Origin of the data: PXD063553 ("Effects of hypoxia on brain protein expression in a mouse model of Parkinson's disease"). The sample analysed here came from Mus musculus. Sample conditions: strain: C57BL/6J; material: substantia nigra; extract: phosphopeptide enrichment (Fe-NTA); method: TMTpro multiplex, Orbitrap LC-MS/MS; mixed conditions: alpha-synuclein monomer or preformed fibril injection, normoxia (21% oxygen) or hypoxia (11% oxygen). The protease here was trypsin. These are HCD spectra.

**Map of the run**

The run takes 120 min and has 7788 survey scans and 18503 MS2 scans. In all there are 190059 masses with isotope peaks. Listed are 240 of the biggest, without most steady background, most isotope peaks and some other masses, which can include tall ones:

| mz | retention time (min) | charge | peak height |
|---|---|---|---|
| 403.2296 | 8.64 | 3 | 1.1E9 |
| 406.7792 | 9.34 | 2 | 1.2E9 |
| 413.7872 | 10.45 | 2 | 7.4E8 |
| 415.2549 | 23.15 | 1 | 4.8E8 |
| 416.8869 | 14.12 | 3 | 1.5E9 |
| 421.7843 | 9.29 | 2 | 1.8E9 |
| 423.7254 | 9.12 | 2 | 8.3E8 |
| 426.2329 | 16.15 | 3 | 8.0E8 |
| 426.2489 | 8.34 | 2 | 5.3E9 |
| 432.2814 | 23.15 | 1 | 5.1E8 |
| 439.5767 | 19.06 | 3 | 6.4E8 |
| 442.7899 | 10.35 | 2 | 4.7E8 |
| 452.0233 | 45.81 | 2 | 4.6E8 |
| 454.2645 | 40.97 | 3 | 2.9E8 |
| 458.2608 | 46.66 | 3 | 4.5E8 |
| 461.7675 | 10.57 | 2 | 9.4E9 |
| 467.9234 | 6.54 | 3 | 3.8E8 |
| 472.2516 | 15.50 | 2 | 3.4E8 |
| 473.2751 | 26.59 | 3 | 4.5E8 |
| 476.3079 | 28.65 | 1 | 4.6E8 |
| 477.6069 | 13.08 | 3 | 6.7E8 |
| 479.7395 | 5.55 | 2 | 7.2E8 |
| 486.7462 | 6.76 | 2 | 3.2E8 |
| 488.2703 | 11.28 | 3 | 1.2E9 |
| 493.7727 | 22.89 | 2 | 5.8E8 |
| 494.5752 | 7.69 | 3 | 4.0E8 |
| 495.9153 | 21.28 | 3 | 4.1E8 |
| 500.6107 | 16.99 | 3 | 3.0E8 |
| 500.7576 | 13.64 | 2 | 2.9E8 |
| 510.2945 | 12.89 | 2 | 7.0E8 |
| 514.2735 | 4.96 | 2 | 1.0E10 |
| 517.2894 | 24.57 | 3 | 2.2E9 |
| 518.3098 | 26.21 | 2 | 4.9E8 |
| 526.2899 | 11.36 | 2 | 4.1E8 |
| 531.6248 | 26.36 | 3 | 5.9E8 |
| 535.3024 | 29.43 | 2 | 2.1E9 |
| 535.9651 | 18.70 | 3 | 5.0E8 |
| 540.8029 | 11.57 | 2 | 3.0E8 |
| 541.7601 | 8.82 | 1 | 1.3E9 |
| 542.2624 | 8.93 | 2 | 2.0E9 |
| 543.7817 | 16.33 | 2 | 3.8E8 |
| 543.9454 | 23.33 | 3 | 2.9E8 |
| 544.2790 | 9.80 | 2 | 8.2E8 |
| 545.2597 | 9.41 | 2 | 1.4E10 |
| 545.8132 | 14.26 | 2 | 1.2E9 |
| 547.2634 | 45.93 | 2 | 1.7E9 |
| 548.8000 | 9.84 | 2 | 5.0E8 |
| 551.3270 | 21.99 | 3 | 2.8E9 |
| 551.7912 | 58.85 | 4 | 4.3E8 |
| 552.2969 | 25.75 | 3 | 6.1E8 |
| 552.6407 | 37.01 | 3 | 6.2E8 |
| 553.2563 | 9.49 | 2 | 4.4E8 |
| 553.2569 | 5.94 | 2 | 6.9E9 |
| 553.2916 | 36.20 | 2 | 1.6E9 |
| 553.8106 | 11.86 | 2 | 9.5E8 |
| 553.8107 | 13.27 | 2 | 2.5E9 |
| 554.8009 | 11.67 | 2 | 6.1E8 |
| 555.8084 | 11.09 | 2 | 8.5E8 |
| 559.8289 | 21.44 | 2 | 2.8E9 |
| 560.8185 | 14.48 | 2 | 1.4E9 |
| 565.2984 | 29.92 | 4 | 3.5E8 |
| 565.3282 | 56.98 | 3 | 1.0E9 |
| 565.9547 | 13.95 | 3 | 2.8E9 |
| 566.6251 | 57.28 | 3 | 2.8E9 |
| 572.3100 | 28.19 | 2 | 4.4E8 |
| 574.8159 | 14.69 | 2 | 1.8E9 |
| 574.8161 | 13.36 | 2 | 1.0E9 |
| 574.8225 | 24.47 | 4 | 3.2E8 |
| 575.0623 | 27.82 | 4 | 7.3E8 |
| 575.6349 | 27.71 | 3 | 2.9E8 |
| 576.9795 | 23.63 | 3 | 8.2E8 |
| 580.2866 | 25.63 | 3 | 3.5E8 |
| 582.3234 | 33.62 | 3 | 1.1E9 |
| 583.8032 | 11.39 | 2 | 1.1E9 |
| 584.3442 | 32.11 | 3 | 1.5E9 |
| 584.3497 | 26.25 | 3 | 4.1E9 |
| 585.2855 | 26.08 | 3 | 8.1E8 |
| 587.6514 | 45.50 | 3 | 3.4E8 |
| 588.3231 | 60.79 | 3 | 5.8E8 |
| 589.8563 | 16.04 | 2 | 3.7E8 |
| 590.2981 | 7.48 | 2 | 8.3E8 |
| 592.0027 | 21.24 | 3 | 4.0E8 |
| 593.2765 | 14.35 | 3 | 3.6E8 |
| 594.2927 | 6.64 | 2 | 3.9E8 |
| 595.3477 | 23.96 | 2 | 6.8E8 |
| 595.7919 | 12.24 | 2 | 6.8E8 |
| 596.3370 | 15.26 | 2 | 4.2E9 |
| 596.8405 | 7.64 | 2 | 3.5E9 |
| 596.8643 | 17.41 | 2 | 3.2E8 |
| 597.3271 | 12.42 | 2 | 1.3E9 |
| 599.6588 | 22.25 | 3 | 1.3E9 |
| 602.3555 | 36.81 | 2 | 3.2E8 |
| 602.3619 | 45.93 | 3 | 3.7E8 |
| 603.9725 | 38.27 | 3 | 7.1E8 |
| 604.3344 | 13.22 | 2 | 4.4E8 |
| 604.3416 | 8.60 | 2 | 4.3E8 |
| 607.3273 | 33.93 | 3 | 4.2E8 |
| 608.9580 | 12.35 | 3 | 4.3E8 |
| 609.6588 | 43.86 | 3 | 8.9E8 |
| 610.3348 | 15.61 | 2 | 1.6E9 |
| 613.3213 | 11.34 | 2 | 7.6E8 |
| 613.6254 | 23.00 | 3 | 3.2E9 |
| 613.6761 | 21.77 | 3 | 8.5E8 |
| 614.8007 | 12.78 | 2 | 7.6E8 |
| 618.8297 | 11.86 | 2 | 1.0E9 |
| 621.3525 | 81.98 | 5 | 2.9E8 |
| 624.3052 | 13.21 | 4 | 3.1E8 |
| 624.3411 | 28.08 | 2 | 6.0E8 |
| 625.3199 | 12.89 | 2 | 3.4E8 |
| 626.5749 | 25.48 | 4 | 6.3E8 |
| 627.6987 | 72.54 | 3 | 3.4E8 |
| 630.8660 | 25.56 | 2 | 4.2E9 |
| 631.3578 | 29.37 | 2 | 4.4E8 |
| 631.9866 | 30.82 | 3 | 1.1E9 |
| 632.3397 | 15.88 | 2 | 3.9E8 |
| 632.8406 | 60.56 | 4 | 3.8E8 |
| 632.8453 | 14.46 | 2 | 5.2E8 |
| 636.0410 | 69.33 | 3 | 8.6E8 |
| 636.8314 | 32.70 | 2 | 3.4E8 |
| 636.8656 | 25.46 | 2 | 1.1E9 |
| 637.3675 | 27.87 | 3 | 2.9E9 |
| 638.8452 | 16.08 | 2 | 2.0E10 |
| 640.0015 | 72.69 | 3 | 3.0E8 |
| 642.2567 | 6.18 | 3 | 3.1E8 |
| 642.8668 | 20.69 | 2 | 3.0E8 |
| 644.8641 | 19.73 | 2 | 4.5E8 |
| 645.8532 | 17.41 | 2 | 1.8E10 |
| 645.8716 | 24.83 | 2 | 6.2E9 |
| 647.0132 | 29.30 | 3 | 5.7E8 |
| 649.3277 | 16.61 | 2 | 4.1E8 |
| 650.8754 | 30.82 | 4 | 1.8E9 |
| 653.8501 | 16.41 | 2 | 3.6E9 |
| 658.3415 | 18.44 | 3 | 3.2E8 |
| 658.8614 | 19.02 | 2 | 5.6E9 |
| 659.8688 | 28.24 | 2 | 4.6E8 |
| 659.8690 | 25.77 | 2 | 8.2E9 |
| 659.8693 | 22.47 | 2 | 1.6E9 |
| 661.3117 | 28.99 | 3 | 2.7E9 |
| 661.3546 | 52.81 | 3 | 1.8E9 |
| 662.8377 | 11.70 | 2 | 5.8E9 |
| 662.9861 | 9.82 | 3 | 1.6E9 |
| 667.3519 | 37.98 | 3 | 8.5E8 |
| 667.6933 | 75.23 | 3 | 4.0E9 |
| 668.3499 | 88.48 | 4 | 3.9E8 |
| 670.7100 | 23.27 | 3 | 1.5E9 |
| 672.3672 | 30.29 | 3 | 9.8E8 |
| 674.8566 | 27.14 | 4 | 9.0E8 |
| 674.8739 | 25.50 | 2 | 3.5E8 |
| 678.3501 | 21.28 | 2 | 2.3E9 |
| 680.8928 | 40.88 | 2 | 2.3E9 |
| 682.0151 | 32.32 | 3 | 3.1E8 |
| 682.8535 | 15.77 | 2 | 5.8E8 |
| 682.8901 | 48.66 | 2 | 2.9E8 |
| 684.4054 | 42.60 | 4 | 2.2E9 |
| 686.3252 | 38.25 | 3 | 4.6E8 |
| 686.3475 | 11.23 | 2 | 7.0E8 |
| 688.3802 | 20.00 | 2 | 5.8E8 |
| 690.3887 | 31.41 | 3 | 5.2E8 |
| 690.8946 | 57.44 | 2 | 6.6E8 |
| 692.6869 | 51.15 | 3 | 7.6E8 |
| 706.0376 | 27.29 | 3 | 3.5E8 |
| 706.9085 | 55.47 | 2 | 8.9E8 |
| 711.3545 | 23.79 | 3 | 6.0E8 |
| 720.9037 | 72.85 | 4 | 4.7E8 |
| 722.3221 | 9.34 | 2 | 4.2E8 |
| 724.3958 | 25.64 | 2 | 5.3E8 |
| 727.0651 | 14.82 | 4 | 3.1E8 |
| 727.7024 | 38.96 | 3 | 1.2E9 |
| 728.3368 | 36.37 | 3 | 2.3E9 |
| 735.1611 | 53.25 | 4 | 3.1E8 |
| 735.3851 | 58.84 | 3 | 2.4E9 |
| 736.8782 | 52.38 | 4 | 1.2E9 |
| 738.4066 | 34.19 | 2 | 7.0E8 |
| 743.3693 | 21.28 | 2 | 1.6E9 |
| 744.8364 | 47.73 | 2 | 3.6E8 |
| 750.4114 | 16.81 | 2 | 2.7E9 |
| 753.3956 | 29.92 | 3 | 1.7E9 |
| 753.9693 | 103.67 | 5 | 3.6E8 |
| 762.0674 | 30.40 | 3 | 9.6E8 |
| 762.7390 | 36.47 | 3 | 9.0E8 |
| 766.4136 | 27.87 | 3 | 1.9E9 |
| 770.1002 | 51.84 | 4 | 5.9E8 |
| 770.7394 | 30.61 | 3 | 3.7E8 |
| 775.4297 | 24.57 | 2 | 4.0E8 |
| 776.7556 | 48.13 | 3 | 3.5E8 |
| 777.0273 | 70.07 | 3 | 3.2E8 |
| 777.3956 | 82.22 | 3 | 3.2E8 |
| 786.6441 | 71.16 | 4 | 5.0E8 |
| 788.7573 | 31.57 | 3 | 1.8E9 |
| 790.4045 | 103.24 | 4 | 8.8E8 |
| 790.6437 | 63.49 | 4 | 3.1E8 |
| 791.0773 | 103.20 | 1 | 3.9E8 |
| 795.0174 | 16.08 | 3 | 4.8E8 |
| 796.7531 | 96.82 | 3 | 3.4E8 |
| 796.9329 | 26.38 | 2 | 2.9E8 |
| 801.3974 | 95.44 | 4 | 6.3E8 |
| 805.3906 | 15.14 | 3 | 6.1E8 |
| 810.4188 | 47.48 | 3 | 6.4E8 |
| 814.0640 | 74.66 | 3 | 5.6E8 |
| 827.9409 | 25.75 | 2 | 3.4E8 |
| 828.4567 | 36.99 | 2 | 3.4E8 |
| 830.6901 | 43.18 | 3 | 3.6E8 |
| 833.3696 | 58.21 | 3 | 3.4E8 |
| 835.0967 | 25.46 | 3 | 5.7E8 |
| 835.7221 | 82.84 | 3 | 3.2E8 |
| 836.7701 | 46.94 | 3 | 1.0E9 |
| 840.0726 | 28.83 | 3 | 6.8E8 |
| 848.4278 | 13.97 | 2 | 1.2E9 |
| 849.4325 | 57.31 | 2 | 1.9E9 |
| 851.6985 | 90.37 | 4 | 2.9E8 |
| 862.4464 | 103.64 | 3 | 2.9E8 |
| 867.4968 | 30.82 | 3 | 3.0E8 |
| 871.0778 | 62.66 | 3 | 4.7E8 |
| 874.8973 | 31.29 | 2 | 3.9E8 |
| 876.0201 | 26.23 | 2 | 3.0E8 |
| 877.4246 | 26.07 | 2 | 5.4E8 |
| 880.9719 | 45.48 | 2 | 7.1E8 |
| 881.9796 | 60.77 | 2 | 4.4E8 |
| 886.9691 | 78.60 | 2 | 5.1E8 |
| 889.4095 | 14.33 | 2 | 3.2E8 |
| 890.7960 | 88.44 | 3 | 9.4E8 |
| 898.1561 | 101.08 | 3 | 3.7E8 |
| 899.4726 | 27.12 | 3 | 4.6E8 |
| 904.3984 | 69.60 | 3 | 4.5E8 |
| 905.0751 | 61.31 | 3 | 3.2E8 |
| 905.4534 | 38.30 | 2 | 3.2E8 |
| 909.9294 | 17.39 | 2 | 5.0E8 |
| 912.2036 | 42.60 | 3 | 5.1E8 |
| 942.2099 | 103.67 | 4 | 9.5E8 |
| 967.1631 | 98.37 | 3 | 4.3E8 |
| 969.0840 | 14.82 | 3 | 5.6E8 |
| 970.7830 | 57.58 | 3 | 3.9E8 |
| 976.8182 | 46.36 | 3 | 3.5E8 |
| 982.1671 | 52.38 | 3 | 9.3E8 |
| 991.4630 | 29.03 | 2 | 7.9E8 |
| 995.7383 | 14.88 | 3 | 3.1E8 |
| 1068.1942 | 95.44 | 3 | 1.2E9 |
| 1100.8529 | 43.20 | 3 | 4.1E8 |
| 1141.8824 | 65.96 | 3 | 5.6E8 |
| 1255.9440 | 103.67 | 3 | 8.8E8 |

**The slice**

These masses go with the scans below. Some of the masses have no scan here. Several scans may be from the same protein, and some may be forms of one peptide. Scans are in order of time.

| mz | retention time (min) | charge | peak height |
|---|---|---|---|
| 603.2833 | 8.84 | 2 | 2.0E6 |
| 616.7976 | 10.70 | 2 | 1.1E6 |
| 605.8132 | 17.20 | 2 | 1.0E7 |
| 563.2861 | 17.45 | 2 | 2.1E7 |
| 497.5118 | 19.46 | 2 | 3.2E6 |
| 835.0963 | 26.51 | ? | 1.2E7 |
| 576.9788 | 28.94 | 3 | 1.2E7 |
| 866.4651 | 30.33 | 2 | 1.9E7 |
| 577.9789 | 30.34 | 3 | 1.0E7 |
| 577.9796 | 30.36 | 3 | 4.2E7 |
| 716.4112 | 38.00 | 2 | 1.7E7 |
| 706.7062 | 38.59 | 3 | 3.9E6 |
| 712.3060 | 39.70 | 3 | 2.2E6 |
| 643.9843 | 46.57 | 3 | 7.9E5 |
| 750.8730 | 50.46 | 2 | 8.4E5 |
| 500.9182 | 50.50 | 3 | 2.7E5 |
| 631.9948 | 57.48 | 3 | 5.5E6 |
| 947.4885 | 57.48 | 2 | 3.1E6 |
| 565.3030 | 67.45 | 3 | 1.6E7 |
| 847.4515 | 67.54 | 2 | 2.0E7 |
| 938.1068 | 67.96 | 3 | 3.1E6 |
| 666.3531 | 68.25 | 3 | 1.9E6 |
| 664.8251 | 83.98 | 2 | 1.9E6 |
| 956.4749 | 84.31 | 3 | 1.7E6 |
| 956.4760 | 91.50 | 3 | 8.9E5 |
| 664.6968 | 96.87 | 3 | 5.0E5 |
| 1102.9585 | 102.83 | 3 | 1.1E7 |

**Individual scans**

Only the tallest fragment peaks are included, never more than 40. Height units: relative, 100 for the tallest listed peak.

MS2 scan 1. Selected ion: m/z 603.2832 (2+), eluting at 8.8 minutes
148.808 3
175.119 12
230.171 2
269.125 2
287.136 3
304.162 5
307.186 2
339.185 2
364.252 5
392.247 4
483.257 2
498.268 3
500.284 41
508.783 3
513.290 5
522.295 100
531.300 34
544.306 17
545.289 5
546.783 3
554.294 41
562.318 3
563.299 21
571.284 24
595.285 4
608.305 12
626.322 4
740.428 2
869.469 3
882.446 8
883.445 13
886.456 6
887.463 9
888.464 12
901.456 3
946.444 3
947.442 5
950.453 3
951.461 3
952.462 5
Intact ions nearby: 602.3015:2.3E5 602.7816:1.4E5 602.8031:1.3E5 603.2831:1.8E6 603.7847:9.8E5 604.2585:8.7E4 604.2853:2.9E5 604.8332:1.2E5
What it could be:
1) (+304.21)-SM(+15.99)S(+79.97)PVER: almost certain
Protein: Microtubule-associated tumor suppressor candidate 2 homolog (Mtus2, Q3UHD3)
Marked peaks: 175.119 = y1, 287.136 = y2-NH3, 304.162 = y2, 364.252 = a1, 392.247 = b1, 483.257 = y4-NH3, 500.284 = y4, 554.294 = prec-H3PO4(2+), 571.284 = prec-CH4SO(2+), 608.305 = b3-H3PO4

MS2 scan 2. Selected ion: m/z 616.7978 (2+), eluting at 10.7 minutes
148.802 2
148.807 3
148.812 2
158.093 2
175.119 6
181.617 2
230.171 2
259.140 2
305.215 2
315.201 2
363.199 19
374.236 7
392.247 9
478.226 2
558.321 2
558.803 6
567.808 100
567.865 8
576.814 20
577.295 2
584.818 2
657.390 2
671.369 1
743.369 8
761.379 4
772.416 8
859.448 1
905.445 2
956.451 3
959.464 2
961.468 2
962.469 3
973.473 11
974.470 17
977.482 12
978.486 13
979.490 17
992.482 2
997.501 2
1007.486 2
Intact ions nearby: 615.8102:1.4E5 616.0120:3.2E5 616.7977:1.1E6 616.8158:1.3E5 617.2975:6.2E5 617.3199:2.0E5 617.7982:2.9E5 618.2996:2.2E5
What it could be:
1) (+304.21)-S(+79.97)PSVDSTR: more likely than not
2) (+304.21)-SPS(+79.97)VDSTR: less likely
Positional isomers that this scan does not fully resolve.
Protein: Splicing regulator ARVCF (Arvcf, P98203)
Marked peaks for the leading candidate: 158.093 = y1-NH3, 175.119 = y1, 259.140 = y2-NH3, 305.215 = cleaved tag, 363.199 = y3, 478.226 = y4, 558.321 = b3-H3PO4, 567.808 = prec-H3PO4(2+), 577.295 = y5, 657.390 = b4-H3PO4, 743.369 = y7-H2O, 761.379 = y7, 772.416 = b5-H3PO4, 859.448 = b6-H3PO4

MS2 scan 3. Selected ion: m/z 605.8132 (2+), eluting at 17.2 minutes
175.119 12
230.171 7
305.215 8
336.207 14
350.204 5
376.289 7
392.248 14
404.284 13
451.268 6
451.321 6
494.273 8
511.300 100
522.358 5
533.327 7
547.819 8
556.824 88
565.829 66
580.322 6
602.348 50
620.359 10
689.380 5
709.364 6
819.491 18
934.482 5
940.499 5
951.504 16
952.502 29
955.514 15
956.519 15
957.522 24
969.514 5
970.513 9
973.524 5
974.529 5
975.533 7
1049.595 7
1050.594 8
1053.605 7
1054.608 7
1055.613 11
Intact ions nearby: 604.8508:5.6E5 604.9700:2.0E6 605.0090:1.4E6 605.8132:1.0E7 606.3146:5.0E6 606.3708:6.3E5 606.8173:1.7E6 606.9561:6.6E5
What it could be:
1) (+304.21)-VES(+79.97)PPAAR: almost certain
Protein: E3 ubiquitin-protein ligase Praja-1 (Pja1, O55176)
Marked peaks: 175.119 = y1, 305.215 = cleaved tag, 376.289 = a1, 404.284 = b1, 494.273 = y5-NH3, 511.300 = y5, 533.327 = b2, 556.824 = prec-H3PO4(2+), 580.322 = y6-H3PO4, 602.348 = b3-H3PO4, 709.364 = y7-H3PO4

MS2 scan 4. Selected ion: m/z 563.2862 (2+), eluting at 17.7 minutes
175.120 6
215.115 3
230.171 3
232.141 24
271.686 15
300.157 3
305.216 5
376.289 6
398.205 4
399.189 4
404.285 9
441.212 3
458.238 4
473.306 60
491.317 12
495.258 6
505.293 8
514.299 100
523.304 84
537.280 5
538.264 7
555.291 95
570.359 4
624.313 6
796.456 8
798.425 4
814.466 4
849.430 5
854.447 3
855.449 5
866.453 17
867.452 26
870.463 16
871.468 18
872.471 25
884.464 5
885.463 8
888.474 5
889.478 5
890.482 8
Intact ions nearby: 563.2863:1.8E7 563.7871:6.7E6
What it could be:
1) (+304.21)-VS(+79.97)PPEGR: almost certain
Protein: Ubiquitin carboxyl-terminal hydrolase MINDY-2 (Mindy2, Q6PDI6)
Marked peaks: 175.120 = y1, 215.115 = y2-NH3, 232.141 = y2, 305.216 = cleaved tag, 376.289 = a1, 404.285 = b1, 441.212 = y4-NH3, 458.238 = y4, 473.306 = b2-H3PO4, 514.299 = prec-H3PO4(2+), 537.280 = y5-H2O, 538.264 = y5-NH3, 555.291 = y5, 570.359 = b3-H3PO4, 624.313 = y6-H3PO4, 796.456 = b5-H3PO4

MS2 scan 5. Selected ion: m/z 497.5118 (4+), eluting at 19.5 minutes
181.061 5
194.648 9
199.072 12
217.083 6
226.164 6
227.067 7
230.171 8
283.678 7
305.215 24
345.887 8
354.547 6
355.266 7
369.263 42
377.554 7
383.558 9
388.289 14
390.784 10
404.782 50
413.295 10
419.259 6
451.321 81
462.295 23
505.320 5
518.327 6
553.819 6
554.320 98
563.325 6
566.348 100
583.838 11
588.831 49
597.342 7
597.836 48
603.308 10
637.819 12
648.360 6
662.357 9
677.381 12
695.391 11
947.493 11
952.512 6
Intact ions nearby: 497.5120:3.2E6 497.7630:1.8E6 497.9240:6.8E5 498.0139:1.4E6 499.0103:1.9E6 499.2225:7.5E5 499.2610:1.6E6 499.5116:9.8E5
What it could be:
1) (+304.21)-K(+304.21)ADS(+79.97)DSEDK(+304.21): highly likely
2) (+304.21)-K(+304.21)ADSDS(+79.97)EDK(+304.21): less likely
Positional isomers that this scan does not fully resolve.
Protein: Chromobox protein homolog 1 (Cbx1, P83917)
Marked peaks for the leading candidate: 199.072 = internal-SE-H2O, 217.083 = internal-SE, 226.164 = y1(2+), 283.678 = y2(2+), 305.215 = cleaved tag, 369.263 = b1(2+), 404.782 = b2(2+), 451.321 = y1, 462.295 = b3(2+), 554.320 = b5-H3PO4(2+), 566.348 = y2, 597.836 = b6-H3PO4(2+), 603.308 = b5(2+), 637.819 = b6-H2O(2+), 662.357 = b7-H3PO4(2+), 677.381 = y3-H2O, 695.391 = y3

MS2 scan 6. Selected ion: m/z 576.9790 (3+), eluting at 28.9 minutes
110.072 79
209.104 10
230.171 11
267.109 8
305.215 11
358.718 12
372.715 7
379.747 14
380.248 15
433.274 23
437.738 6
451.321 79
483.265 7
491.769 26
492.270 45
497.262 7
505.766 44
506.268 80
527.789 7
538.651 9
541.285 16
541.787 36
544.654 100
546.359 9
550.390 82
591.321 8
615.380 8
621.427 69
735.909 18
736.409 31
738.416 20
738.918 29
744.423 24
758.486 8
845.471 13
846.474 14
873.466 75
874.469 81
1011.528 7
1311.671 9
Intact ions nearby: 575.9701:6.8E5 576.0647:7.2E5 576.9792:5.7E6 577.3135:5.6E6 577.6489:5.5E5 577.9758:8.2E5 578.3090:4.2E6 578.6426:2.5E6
What it could be:
1) (+304.21)-QLS(+79.97)EEHAVK(+304.21): almost certain
Protein: Microtubule-associated tumor suppressor candidate 2 homolog (Mtus2, Q3UHD3)
Marked peaks: 110.072 = imm H, 209.104 = internal-HA, 267.109 = internal-EH, 305.215 = cleaved tag, 379.747 = y4(2+), 433.274 = b1, 451.321 = y1, 505.766 = b6-H3PO4(2+), 541.285 = b7-H3PO4(2+), 546.359 = b2, 550.390 = y2, 615.380 = b3-H3PO4, 621.427 = y3, 744.423 = b4-H3PO4, 758.486 = y4, 873.466 = b5-H3PO4, 874.469 = b5-H3PO4 13C

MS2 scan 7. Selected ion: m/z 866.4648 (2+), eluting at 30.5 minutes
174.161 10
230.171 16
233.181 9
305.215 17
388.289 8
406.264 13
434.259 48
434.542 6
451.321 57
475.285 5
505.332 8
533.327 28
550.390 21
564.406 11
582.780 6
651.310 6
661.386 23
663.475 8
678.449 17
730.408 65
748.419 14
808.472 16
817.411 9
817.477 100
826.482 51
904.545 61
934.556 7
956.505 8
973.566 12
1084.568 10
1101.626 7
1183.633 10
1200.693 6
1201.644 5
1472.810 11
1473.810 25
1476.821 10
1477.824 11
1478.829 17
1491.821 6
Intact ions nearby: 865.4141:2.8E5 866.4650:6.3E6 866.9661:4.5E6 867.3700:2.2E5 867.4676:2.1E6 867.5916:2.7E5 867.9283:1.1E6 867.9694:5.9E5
What it could be:
1) (+304.21)-EVQS(+79.97)PEQVK(+304.21): almost certain
Protein: Bcl-2-associated transcription factor 1 (Bclaf1, Q8K019)
Marked peaks: 305.215 = cleaved tag, 406.264 = a1, 434.259 = b1, 451.321 = y1, 505.332 = a2, 533.327 = b2, 550.390 = y2, 661.386 = b3, 678.449 = y3, 730.408 = b4-H3PO4, 817.477 = prec-H3PO4(2+), 904.545 = y5, 956.505 = b6-H3PO4, 973.566 = y6-H3PO4, 1084.568 = b7-H3PO4, 1101.626 = y7-H3PO4, 1183.633 = b8-H3PO4, 1200.693 = y8-H3PO4

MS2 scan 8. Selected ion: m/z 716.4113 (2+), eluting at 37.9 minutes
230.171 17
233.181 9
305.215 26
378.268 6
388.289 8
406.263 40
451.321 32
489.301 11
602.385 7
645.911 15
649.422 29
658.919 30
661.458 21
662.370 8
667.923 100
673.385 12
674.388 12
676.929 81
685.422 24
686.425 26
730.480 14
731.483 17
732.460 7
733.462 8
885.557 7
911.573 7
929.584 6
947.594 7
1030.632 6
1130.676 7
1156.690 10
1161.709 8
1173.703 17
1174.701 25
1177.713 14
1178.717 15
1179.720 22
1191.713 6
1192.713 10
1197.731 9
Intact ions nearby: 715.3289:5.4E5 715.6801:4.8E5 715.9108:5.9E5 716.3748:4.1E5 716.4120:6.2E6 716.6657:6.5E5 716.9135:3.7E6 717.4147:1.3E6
What it could be:
1) (+304.21)-TTPS(+79.97)PLK(+304.21): more likely than not
2) (+304.21)-PSIT(+79.97)PTK(+304.21): less likely
Protein: Proteoglycan 4 (Prg4, Q9JM99), if the peptide is right
Marked peaks for the leading candidate: 305.215 = cleaved tag, 378.268 = a1, 406.263 = b1, 451.321 = y1, 489.301 = b2-H2O, 661.458 = y3, 673.385 = b4-H3PO4, 730.480 = y4-H3PO4

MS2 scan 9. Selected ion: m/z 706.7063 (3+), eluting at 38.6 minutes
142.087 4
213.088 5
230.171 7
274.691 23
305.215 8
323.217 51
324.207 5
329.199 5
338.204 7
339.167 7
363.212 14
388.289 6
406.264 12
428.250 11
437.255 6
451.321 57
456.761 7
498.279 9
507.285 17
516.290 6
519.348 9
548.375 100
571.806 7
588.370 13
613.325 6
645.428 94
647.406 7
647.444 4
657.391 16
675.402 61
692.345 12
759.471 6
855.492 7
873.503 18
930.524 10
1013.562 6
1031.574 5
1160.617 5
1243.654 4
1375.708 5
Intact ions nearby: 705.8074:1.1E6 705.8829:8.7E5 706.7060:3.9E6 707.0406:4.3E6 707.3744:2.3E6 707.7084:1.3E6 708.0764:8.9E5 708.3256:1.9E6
What it could be:
1) (+304.21)-TLS(+79.97)SPTGTETNPPK(+304.21): about even
2) (+304.21)-TLSS(+79.97)PTGTETNPPK(+304.21): about even
Positional isomers that this scan does not fully resolve.
Protein: Cordon-bleu protein-like 1 (Cobll1, Q3UMF0)
Marked peaks for the leading candidate: 274.691 = y2(2+), 305.215 = cleaved tag, 323.217 = y3(2+), 406.264 = b1, 451.321 = y1, 519.348 = b2, 548.375 = y2, 588.370 = b3-H3PO4, 645.428 = y3, 675.402 = b4-H3PO4, 759.471 = y4, 873.503 = b6-H3PO4, 930.524 = b7-H3PO4, 1031.574 = b8-H3PO4, 1160.617 = b9-H3PO4, 1375.708 = b11-H3PO4

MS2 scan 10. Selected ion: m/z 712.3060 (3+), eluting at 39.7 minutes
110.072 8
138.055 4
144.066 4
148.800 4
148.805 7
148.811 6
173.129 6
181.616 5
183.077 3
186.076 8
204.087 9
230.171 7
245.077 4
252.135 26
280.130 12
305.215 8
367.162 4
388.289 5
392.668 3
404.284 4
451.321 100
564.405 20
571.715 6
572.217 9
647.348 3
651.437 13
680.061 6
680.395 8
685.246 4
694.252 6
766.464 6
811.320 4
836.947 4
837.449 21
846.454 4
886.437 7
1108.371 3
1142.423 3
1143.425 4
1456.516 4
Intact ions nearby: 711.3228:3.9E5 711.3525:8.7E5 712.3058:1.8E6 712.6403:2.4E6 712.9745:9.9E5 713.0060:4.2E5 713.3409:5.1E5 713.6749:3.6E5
What it could be:
1) (+42.01)-AS(+79.97)PSC(+57.02)FHSEDEDSLK(+304.21): highly likely
2) (+42.01)-ASPS(+79.97)C(+57.02)FHSEDEDSLK(+304.21): less likely
Positional isomers that this scan does not fully resolve.
Protein: cAMP-dependent protein kinase type I-beta regulatory subunit (Prkar1b, P12849)
Marked peaks for the leading candidate: 110.072 = imm H, 183.077 = b2-H3PO4, 245.077 = internal-ED, 280.130 = b3-H3PO4, 305.215 = cleaved tag, 367.162 = b4-H3PO4, 451.321 = y1, 564.405 = y2, 571.715 = b10-H3PO4(2+), 651.437 = y3, 766.464 = y4, 811.320 = b7-H3PO4, 1142.423 = b10-H3PO4, 1143.425 = b10-H3PO4 13C

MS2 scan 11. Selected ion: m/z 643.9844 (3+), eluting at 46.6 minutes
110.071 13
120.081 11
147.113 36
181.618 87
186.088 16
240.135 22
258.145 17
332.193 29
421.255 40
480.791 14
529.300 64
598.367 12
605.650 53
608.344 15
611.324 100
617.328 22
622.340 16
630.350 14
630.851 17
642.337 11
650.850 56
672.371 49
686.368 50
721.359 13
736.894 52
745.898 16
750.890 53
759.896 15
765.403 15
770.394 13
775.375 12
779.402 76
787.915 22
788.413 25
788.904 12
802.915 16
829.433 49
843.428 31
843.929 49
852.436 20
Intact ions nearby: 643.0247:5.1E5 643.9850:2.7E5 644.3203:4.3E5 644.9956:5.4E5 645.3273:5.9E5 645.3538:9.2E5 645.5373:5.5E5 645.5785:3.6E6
What it could be: none found

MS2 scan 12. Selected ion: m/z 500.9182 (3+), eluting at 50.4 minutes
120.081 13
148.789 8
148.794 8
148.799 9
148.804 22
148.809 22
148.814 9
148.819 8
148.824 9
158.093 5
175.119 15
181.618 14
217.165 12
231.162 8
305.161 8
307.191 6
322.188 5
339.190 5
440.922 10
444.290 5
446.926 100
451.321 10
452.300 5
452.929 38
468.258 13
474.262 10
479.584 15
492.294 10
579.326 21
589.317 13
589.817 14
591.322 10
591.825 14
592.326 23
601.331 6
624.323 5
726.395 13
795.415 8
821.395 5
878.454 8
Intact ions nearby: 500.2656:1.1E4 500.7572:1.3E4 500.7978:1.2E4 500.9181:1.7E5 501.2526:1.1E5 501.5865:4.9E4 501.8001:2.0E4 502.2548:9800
What it could be:
1) (+304.21)-RM(+15.99)S(+79.97)FSGIFR: almost certain
Protein: 5'-AMP-activated protein kinase subunit gamma-2 (Prkag2, Q91WG5)
Marked peaks: 120.081 = imm F, 158.093 = y1-NH3, 175.119 = y1, 231.162 = b1(2+), 305.161 = y2-NH3, 322.188 = y2, 339.190 = b3-H3PO4(2+), 468.258 = prec-H3PO4(3+), 479.584 = prec-CH4SO(3+), 492.294 = y4, 579.326 = y5, 591.322 = b2-NH3, 726.395 = y6, 795.415 = y7-H3PO4

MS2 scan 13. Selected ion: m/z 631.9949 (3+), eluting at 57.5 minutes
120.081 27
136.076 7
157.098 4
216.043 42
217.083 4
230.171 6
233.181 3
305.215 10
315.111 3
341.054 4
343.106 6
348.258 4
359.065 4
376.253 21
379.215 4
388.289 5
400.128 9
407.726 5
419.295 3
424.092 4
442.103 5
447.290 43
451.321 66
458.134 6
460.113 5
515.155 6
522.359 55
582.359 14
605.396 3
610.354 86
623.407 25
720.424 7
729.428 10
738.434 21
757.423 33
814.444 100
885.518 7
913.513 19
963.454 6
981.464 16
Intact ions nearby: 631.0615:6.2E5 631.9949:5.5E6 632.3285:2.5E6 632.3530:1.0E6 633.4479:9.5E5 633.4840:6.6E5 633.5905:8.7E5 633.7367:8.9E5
What it could be:
1) (+304.21)-AAYFGVY(+79.97)DTAK(+304.21): almost certain
Protein: ADP/ATP translocase 1 (Slc25a4, P48962)
Marked peaks: 120.081 = imm F, 136.076 = imm Y, 157.098 = internal-GV, 216.043 = imm Y(ph), 217.083 = internal-DT, 305.215 = cleaved tag, 315.111 = internal-VY(+79.97)-CO, 343.106 = internal-VY(+79.97), 348.258 = a1, 359.065 = internal-Y(+79.97)D, 376.253 = b1, 400.128 = internal-GVY(+79.97), 419.295 = a2, 442.103 = internal-Y(+79.97)DT-H2O, 447.290 = b2, 451.321 = y1, 458.134 = internal-VY(+79.97)D, 460.113 = internal-Y(+79.97)DT, 515.155 = internal-GVY(+79.97)D, 522.359 = y2, 582.359 = a3, 605.396 = y3-H2O, 610.354 = b3, 623.407 = y3, 720.424 = y4-H2O, 729.428 = a4, 738.434 = y4, 757.423 = b4, 814.444 = b5, 885.518 = a6, 913.513 = b6, 963.454 = y5-H2O, 981.464 = y5

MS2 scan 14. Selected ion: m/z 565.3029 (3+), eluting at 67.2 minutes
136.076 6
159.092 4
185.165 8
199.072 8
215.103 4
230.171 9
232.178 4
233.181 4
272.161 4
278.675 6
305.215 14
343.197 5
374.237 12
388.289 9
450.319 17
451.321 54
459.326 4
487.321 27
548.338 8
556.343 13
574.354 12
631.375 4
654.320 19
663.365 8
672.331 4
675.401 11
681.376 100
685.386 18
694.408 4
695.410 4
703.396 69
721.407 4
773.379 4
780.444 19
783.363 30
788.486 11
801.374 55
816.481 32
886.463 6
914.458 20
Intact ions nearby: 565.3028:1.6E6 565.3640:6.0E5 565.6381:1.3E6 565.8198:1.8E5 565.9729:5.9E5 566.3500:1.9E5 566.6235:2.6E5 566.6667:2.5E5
What it could be:
1) (+304.21)-S(+79.97)LSELVDDK(+304.21): almost certain
Protein: PH and SEC7 domain-containing protein 2 (Psd2, Q6P1I6)
Marked peaks: 215.103 = internal-VD, 305.215 = cleaved tag, 451.321 = y1, 487.321 = b2-H3PO4, 548.338 = y2-H2O, 574.354 = b3-H3PO4, 654.320 = b3-H2O, 663.365 = y3-H2O, 672.331 = b3, 681.376 = y3, 703.396 = b4-H3PO4, 773.379 = a4, 780.444 = y4, 783.363 = b4-H2O, 801.374 = b4, 816.481 = b5-H3PO4, 886.463 = a5, 914.458 = b5

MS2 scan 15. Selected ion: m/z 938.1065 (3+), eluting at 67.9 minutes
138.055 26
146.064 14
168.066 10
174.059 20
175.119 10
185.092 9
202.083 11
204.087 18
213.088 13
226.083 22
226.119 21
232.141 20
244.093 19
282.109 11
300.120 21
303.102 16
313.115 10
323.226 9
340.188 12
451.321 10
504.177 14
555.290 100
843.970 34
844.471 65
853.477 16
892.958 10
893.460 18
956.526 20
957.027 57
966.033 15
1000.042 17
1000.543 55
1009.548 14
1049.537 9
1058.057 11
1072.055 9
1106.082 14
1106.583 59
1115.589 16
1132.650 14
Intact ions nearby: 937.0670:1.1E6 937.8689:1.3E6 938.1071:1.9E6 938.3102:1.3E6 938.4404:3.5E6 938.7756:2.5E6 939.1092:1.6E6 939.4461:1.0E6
Against scan 4, this peptide measures about 1686.74 Da heavier. The peaks in common include that scan's y1, y2 and y5.
What it could be:
1) (+42.01)-MENSPDSPQPLELGVAAGRVS(+79.97)PPEGR: highly likely
Protein: Ubiquitin carboxyl-terminal hydrolase MINDY-2 (Mindy2, Q6PDI6)
Marked peaks: 146.064 = a1, 174.059 = b1, 175.119 = y1, 232.141 = y2, 282.109 = internal-SPD-H2O, 300.120 = internal-SPD, 303.102 = b2, 340.188 = internal-PLE, 504.177 = b4, 555.290 = y5, 843.970 = y17-H3PO4(2+), 844.471 = y17-H3PO4(2+) 13C, 892.958 = y17(2+), 893.460 = y17(2+) 13C, 956.526 = y19-H3PO4(2+), 1000.042 = y20-H3PO4(2+), 1106.082 = y22-H3PO4(2+)

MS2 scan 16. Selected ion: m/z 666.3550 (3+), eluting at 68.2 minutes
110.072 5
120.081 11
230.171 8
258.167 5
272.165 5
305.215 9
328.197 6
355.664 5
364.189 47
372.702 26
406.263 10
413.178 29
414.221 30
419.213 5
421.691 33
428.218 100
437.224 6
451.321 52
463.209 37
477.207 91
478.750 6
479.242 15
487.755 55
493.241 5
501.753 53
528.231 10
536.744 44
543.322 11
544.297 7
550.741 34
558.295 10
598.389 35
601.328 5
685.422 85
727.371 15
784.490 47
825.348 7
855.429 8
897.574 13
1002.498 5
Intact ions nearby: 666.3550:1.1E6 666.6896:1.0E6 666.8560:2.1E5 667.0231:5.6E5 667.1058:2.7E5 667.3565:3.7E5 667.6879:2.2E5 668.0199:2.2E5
What it could be:
1) (+304.21)-THS(+79.97)DQFLVSFK(+304.21): almost certain
Protein: ATP synthase F(1) complex subunit gamma, mitochondrial (Atp5f1c, Q91VR2)
Marked peaks: 110.072 = imm H, 120.081 = imm F, 272.165 = b2(2+), 305.215 = cleaved tag, 355.664 = b3(2+), 364.189 = b4-H3PO4(2+), 406.263 = b1, 413.178 = b4(2+), 428.218 = b5-H3PO4(2+), 451.321 = y1, 477.207 = b5(2+), 501.753 = b6-H3PO4(2+), 543.322 = b2, 550.741 = b6(2+), 558.295 = b7-H3PO4(2+), 598.389 = y2, 685.422 = y3, 727.371 = b4-H3PO4, 784.490 = y4, 825.348 = b4, 855.429 = b5-H3PO4, 897.574 = y5, 1002.498 = b6-H3PO4

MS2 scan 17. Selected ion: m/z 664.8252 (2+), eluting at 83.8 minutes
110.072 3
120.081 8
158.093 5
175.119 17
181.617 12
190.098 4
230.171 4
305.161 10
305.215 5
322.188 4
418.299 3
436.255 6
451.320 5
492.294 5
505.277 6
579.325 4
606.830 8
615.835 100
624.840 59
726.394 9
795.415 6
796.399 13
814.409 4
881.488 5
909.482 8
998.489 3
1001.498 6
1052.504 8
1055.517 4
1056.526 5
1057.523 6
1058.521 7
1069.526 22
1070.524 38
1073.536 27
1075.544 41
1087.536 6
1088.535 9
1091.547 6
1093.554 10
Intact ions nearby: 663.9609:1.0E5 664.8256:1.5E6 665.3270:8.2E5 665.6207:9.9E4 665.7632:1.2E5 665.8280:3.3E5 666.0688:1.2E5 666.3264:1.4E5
Relative to scan 12, the neutral mass is about 172.10 Da lighter. Recurring here: that scan's y1, y2, y4, y5 and y6.
What it could be:
1) (+304.21)-MS(+79.97)FSGIFR: almost certain
Protein: 5'-AMP-activated protein kinase subunit gamma-2 (Prkag2, Q91WG5)
Marked peaks: 120.081 = imm F, 158.093 = y1-NH3, 175.119 = y1, 305.161 = y2-NH3, 305.215 = cleaved tag, 322.188 = y2, 436.255 = b1, 492.294 = y4, 505.277 = b2-H3PO4, 579.325 = y5, 615.835 = prec-H3PO4(2+), 726.394 = y6, 795.415 = y7-H3PO4, 796.399 = b5-H3PO4, 909.482 = b6-H3PO4

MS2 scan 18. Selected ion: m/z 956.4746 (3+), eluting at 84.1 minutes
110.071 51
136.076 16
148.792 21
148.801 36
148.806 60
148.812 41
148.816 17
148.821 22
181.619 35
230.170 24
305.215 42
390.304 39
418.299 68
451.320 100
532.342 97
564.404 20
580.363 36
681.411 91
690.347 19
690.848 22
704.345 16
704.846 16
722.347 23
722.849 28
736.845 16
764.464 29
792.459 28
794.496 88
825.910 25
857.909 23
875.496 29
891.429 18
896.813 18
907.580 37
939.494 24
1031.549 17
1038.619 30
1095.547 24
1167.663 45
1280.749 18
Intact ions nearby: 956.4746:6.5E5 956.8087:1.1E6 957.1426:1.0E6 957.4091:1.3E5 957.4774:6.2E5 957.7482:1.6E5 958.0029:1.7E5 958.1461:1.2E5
What it could be:
1) (+304.21)-INPYM(+15.99)SS(+79.97)PC(+57.02)HIEMILTEK(+304.21): more likely than not
2) (+304.21)-INPYM(+15.99)S(+79.97)SPC(+57.02)HIEMILTEK(+304.21): less likely
Positional isomers that this scan does not fully resolve.
Protein: Large ribosomal subunit protein uL22 (Rpl17, Q9CPR4)
Marked peaks for the leading candidate: 110.071 = imm H, 136.076 = imm Y, 305.215 = cleaved tag, 390.304 = a1, 418.299 = b1, 451.320 = y1, 532.342 = b2, 580.363 = y2, 681.411 = y3, 764.464 = a4, 792.459 = b4, 794.496 = y4, 875.496 = b5-CH4SO, 907.580 = y5, 939.494 = b5, 1038.619 = y6, 1095.547 = b7-H3PO4, 1167.663 = y7, 1280.749 = y8

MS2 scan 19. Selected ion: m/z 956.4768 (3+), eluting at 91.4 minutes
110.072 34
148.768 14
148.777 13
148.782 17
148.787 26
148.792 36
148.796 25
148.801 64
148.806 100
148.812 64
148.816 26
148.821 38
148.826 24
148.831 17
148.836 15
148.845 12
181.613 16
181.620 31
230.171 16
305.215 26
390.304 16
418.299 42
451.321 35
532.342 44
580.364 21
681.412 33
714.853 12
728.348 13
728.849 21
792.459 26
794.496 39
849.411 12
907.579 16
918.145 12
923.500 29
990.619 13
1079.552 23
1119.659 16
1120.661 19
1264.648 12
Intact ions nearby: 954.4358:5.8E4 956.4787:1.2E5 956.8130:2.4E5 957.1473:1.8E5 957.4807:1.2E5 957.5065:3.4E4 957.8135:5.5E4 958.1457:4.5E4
What it could be:
1) (+304.21)-INPYMSS(+79.97)PC(+57.02)HIEM(+15.99)ILTEK(+304.21): more likely than not
2) (+304.21)-INPYMS(+79.97)SPC(+57.02)HIEM(+15.99)ILTEK(+304.21): less likely
Positional isomers that this scan does not fully resolve.
Protein: Large ribosomal subunit protein uL22 (Rpl17, Q9CPR4)
Marked peaks for the leading candidate: 110.072 = imm H, 305.215 = cleaved tag, 390.304 = a1, 418.299 = b1, 451.321 = y1, 532.342 = b2, 580.364 = y2, 681.412 = y3, 792.459 = b4, 794.496 = y4, 907.579 = y5, 923.500 = b5, 990.619 = y6-CH4SO, 1079.552 = b7-H3PO4, 1119.659 = y7-CH4SO, 1120.661 = y7-CH4SO 13C

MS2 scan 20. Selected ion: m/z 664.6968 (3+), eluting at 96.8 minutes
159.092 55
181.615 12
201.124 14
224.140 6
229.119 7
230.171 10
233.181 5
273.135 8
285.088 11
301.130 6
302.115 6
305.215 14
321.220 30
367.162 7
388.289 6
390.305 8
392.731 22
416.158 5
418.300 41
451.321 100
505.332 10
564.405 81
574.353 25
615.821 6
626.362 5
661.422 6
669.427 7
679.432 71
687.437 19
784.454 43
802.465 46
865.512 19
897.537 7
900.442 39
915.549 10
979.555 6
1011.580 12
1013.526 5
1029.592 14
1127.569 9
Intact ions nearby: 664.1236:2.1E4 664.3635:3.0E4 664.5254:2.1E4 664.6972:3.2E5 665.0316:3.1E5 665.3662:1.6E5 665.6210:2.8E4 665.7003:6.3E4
What it could be:
1) (+304.21)-LSS(+79.97)IDLNWDLK(+304.21): almost certain
Protein: F-box only protein 42 (Fbxo42, Q6PDJ6)
Marked peaks: 159.092 = imm W, 201.124 = internal-ID-CO, 229.119 = internal-ID, 273.135 = internal-NW-CO, 301.130 = internal-NW, 302.115 = internal-WD, 305.215 = cleaved tag, 390.305 = a1, 416.158 = internal-NWD, 418.300 = b1, 451.321 = y1, 505.332 = b2, 564.405 = y2, 574.353 = b3-H3PO4, 661.422 = y3-H2O, 679.432 = y3, 687.437 = b4-H3PO4, 802.465 = b5-H3PO4, 865.512 = y4, 900.442 = b5, 915.549 = b6-H3PO4, 979.555 = y5, 1013.526 = b6, 1029.592 = b7-H3PO4, 1127.569 = b7

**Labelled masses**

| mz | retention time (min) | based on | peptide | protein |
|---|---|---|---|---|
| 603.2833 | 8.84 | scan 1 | (+304.21)-SM(+15.99)S(+79.97)PVER | Mtus2 |
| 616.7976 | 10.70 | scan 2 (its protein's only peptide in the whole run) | (+304.21)-S(+79.97)PSVDSTR (site uncertain) | Arvcf (rests on one peptide) |
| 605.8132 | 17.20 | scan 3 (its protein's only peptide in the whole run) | (+304.21)-VES(+79.97)PPAAR | Pja1 (rests on one peptide) |
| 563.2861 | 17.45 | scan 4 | (+304.21)-VS(+79.97)PPEGR | Mindy2 |
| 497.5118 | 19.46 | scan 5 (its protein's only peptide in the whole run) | (+304.21)-K(+304.21)ADS(+79.97)DSEDK(+304.21) (site uncertain) | Cbx1 (rests on one peptide) |
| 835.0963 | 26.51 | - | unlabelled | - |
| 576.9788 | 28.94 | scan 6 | (+304.21)-QLS(+79.97)EEHAVK(+304.21) | Mtus2 |
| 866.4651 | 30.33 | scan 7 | (+304.21)-EVQS(+79.97)PEQVK(+304.21) | Bclaf1 |
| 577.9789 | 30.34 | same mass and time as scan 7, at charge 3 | (+304.21)-EVQS(+79.97)PEQVK(+304.21) | Bclaf1 |
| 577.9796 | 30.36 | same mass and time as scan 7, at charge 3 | (+304.21)-EVQS(+79.97)PEQVK(+304.21) | Bclaf1 |
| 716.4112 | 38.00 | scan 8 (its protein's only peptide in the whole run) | (+304.21)-TTPS(+79.97)PLK(+304.21) (uncertain) | Prg4, if the peptide is right (rests on one peptide) |
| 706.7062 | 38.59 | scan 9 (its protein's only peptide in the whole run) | (+304.21)-TLS(+79.97)SPTGTETNPPK(+304.21) (site uncertain) | Cobll1 (rests on one peptide) |
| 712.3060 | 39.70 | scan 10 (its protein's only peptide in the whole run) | (+42.01)-AS(+79.97)PSC(+57.02)FHSEDEDSLK(+304.21) (site uncertain) | Prkar1b (rests on one peptide) |
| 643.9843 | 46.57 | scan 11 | unlabelled | - |
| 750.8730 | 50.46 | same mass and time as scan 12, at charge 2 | (+304.21)-RM(+15.99)S(+79.97)FSGIFR | Prkag2 |
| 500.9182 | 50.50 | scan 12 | (+304.21)-RM(+15.99)S(+79.97)FSGIFR | Prkag2 |
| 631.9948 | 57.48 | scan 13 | (+304.21)-AAYFGVY(+79.97)DTAK(+304.21) | Slc25a4 |
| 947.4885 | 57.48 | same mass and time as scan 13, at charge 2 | (+304.21)-AAYFGVY(+79.97)DTAK(+304.21) | Slc25a4 |
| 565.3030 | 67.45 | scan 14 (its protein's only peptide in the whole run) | (+304.21)-S(+79.97)LSELVDDK(+304.21) | Psd2 (rests on one peptide) |
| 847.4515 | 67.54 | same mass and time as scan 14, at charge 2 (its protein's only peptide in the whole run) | (+304.21)-S(+79.97)LSELVDDK(+304.21) | Psd2 (rests on one peptide) |
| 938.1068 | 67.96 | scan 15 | (+42.01)-MENSPDSPQPLELGVAAGRVS(+79.97)PPEGR | Mindy2 |
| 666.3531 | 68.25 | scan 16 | (+304.21)-THS(+79.97)DQFLVSFK(+304.21) | Atp5f1c |
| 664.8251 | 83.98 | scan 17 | (+304.21)-MS(+79.97)FSGIFR | Prkag2 |
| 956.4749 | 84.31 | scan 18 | (+304.21)-INPYM(+15.99)SS(+79.97)PC(+57.02)HIEMILTEK(+304.21) (site uncertain) | Rpl17 |
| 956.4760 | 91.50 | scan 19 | (+304.21)-INPYMSS(+79.97)PC(+57.02)HIEM(+15.99)ILTEK(+304.21) (site uncertain) | Rpl17 |
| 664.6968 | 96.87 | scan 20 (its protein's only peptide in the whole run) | (+304.21)-LSS(+79.97)IDLNWDLK(+304.21) | Fbxo42 (rests on one peptide) |
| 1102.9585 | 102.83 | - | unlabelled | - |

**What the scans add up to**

- Scans 1 and 6: 2 peptides of Microtubule-associated tumor suppressor candidate 2 homolog (Mtus2, Q3UHD3). These scans cover residues 107-115 and 330-336 of its 1353 residues.
- Scans 4 and 15: 2 peptides of Ubiquitin carboxyl-terminal hydrolase MINDY-2 (Mindy2, Q6PDI6). These scans cover residues 1-26 of its 601 residues.
- Scans 12 and 17: 2 peptides of 5'-AMP-activated protein kinase subunit gamma-2 (Prkag2, Q91WG5). These scans cover residues 120-128 of its 566 residues.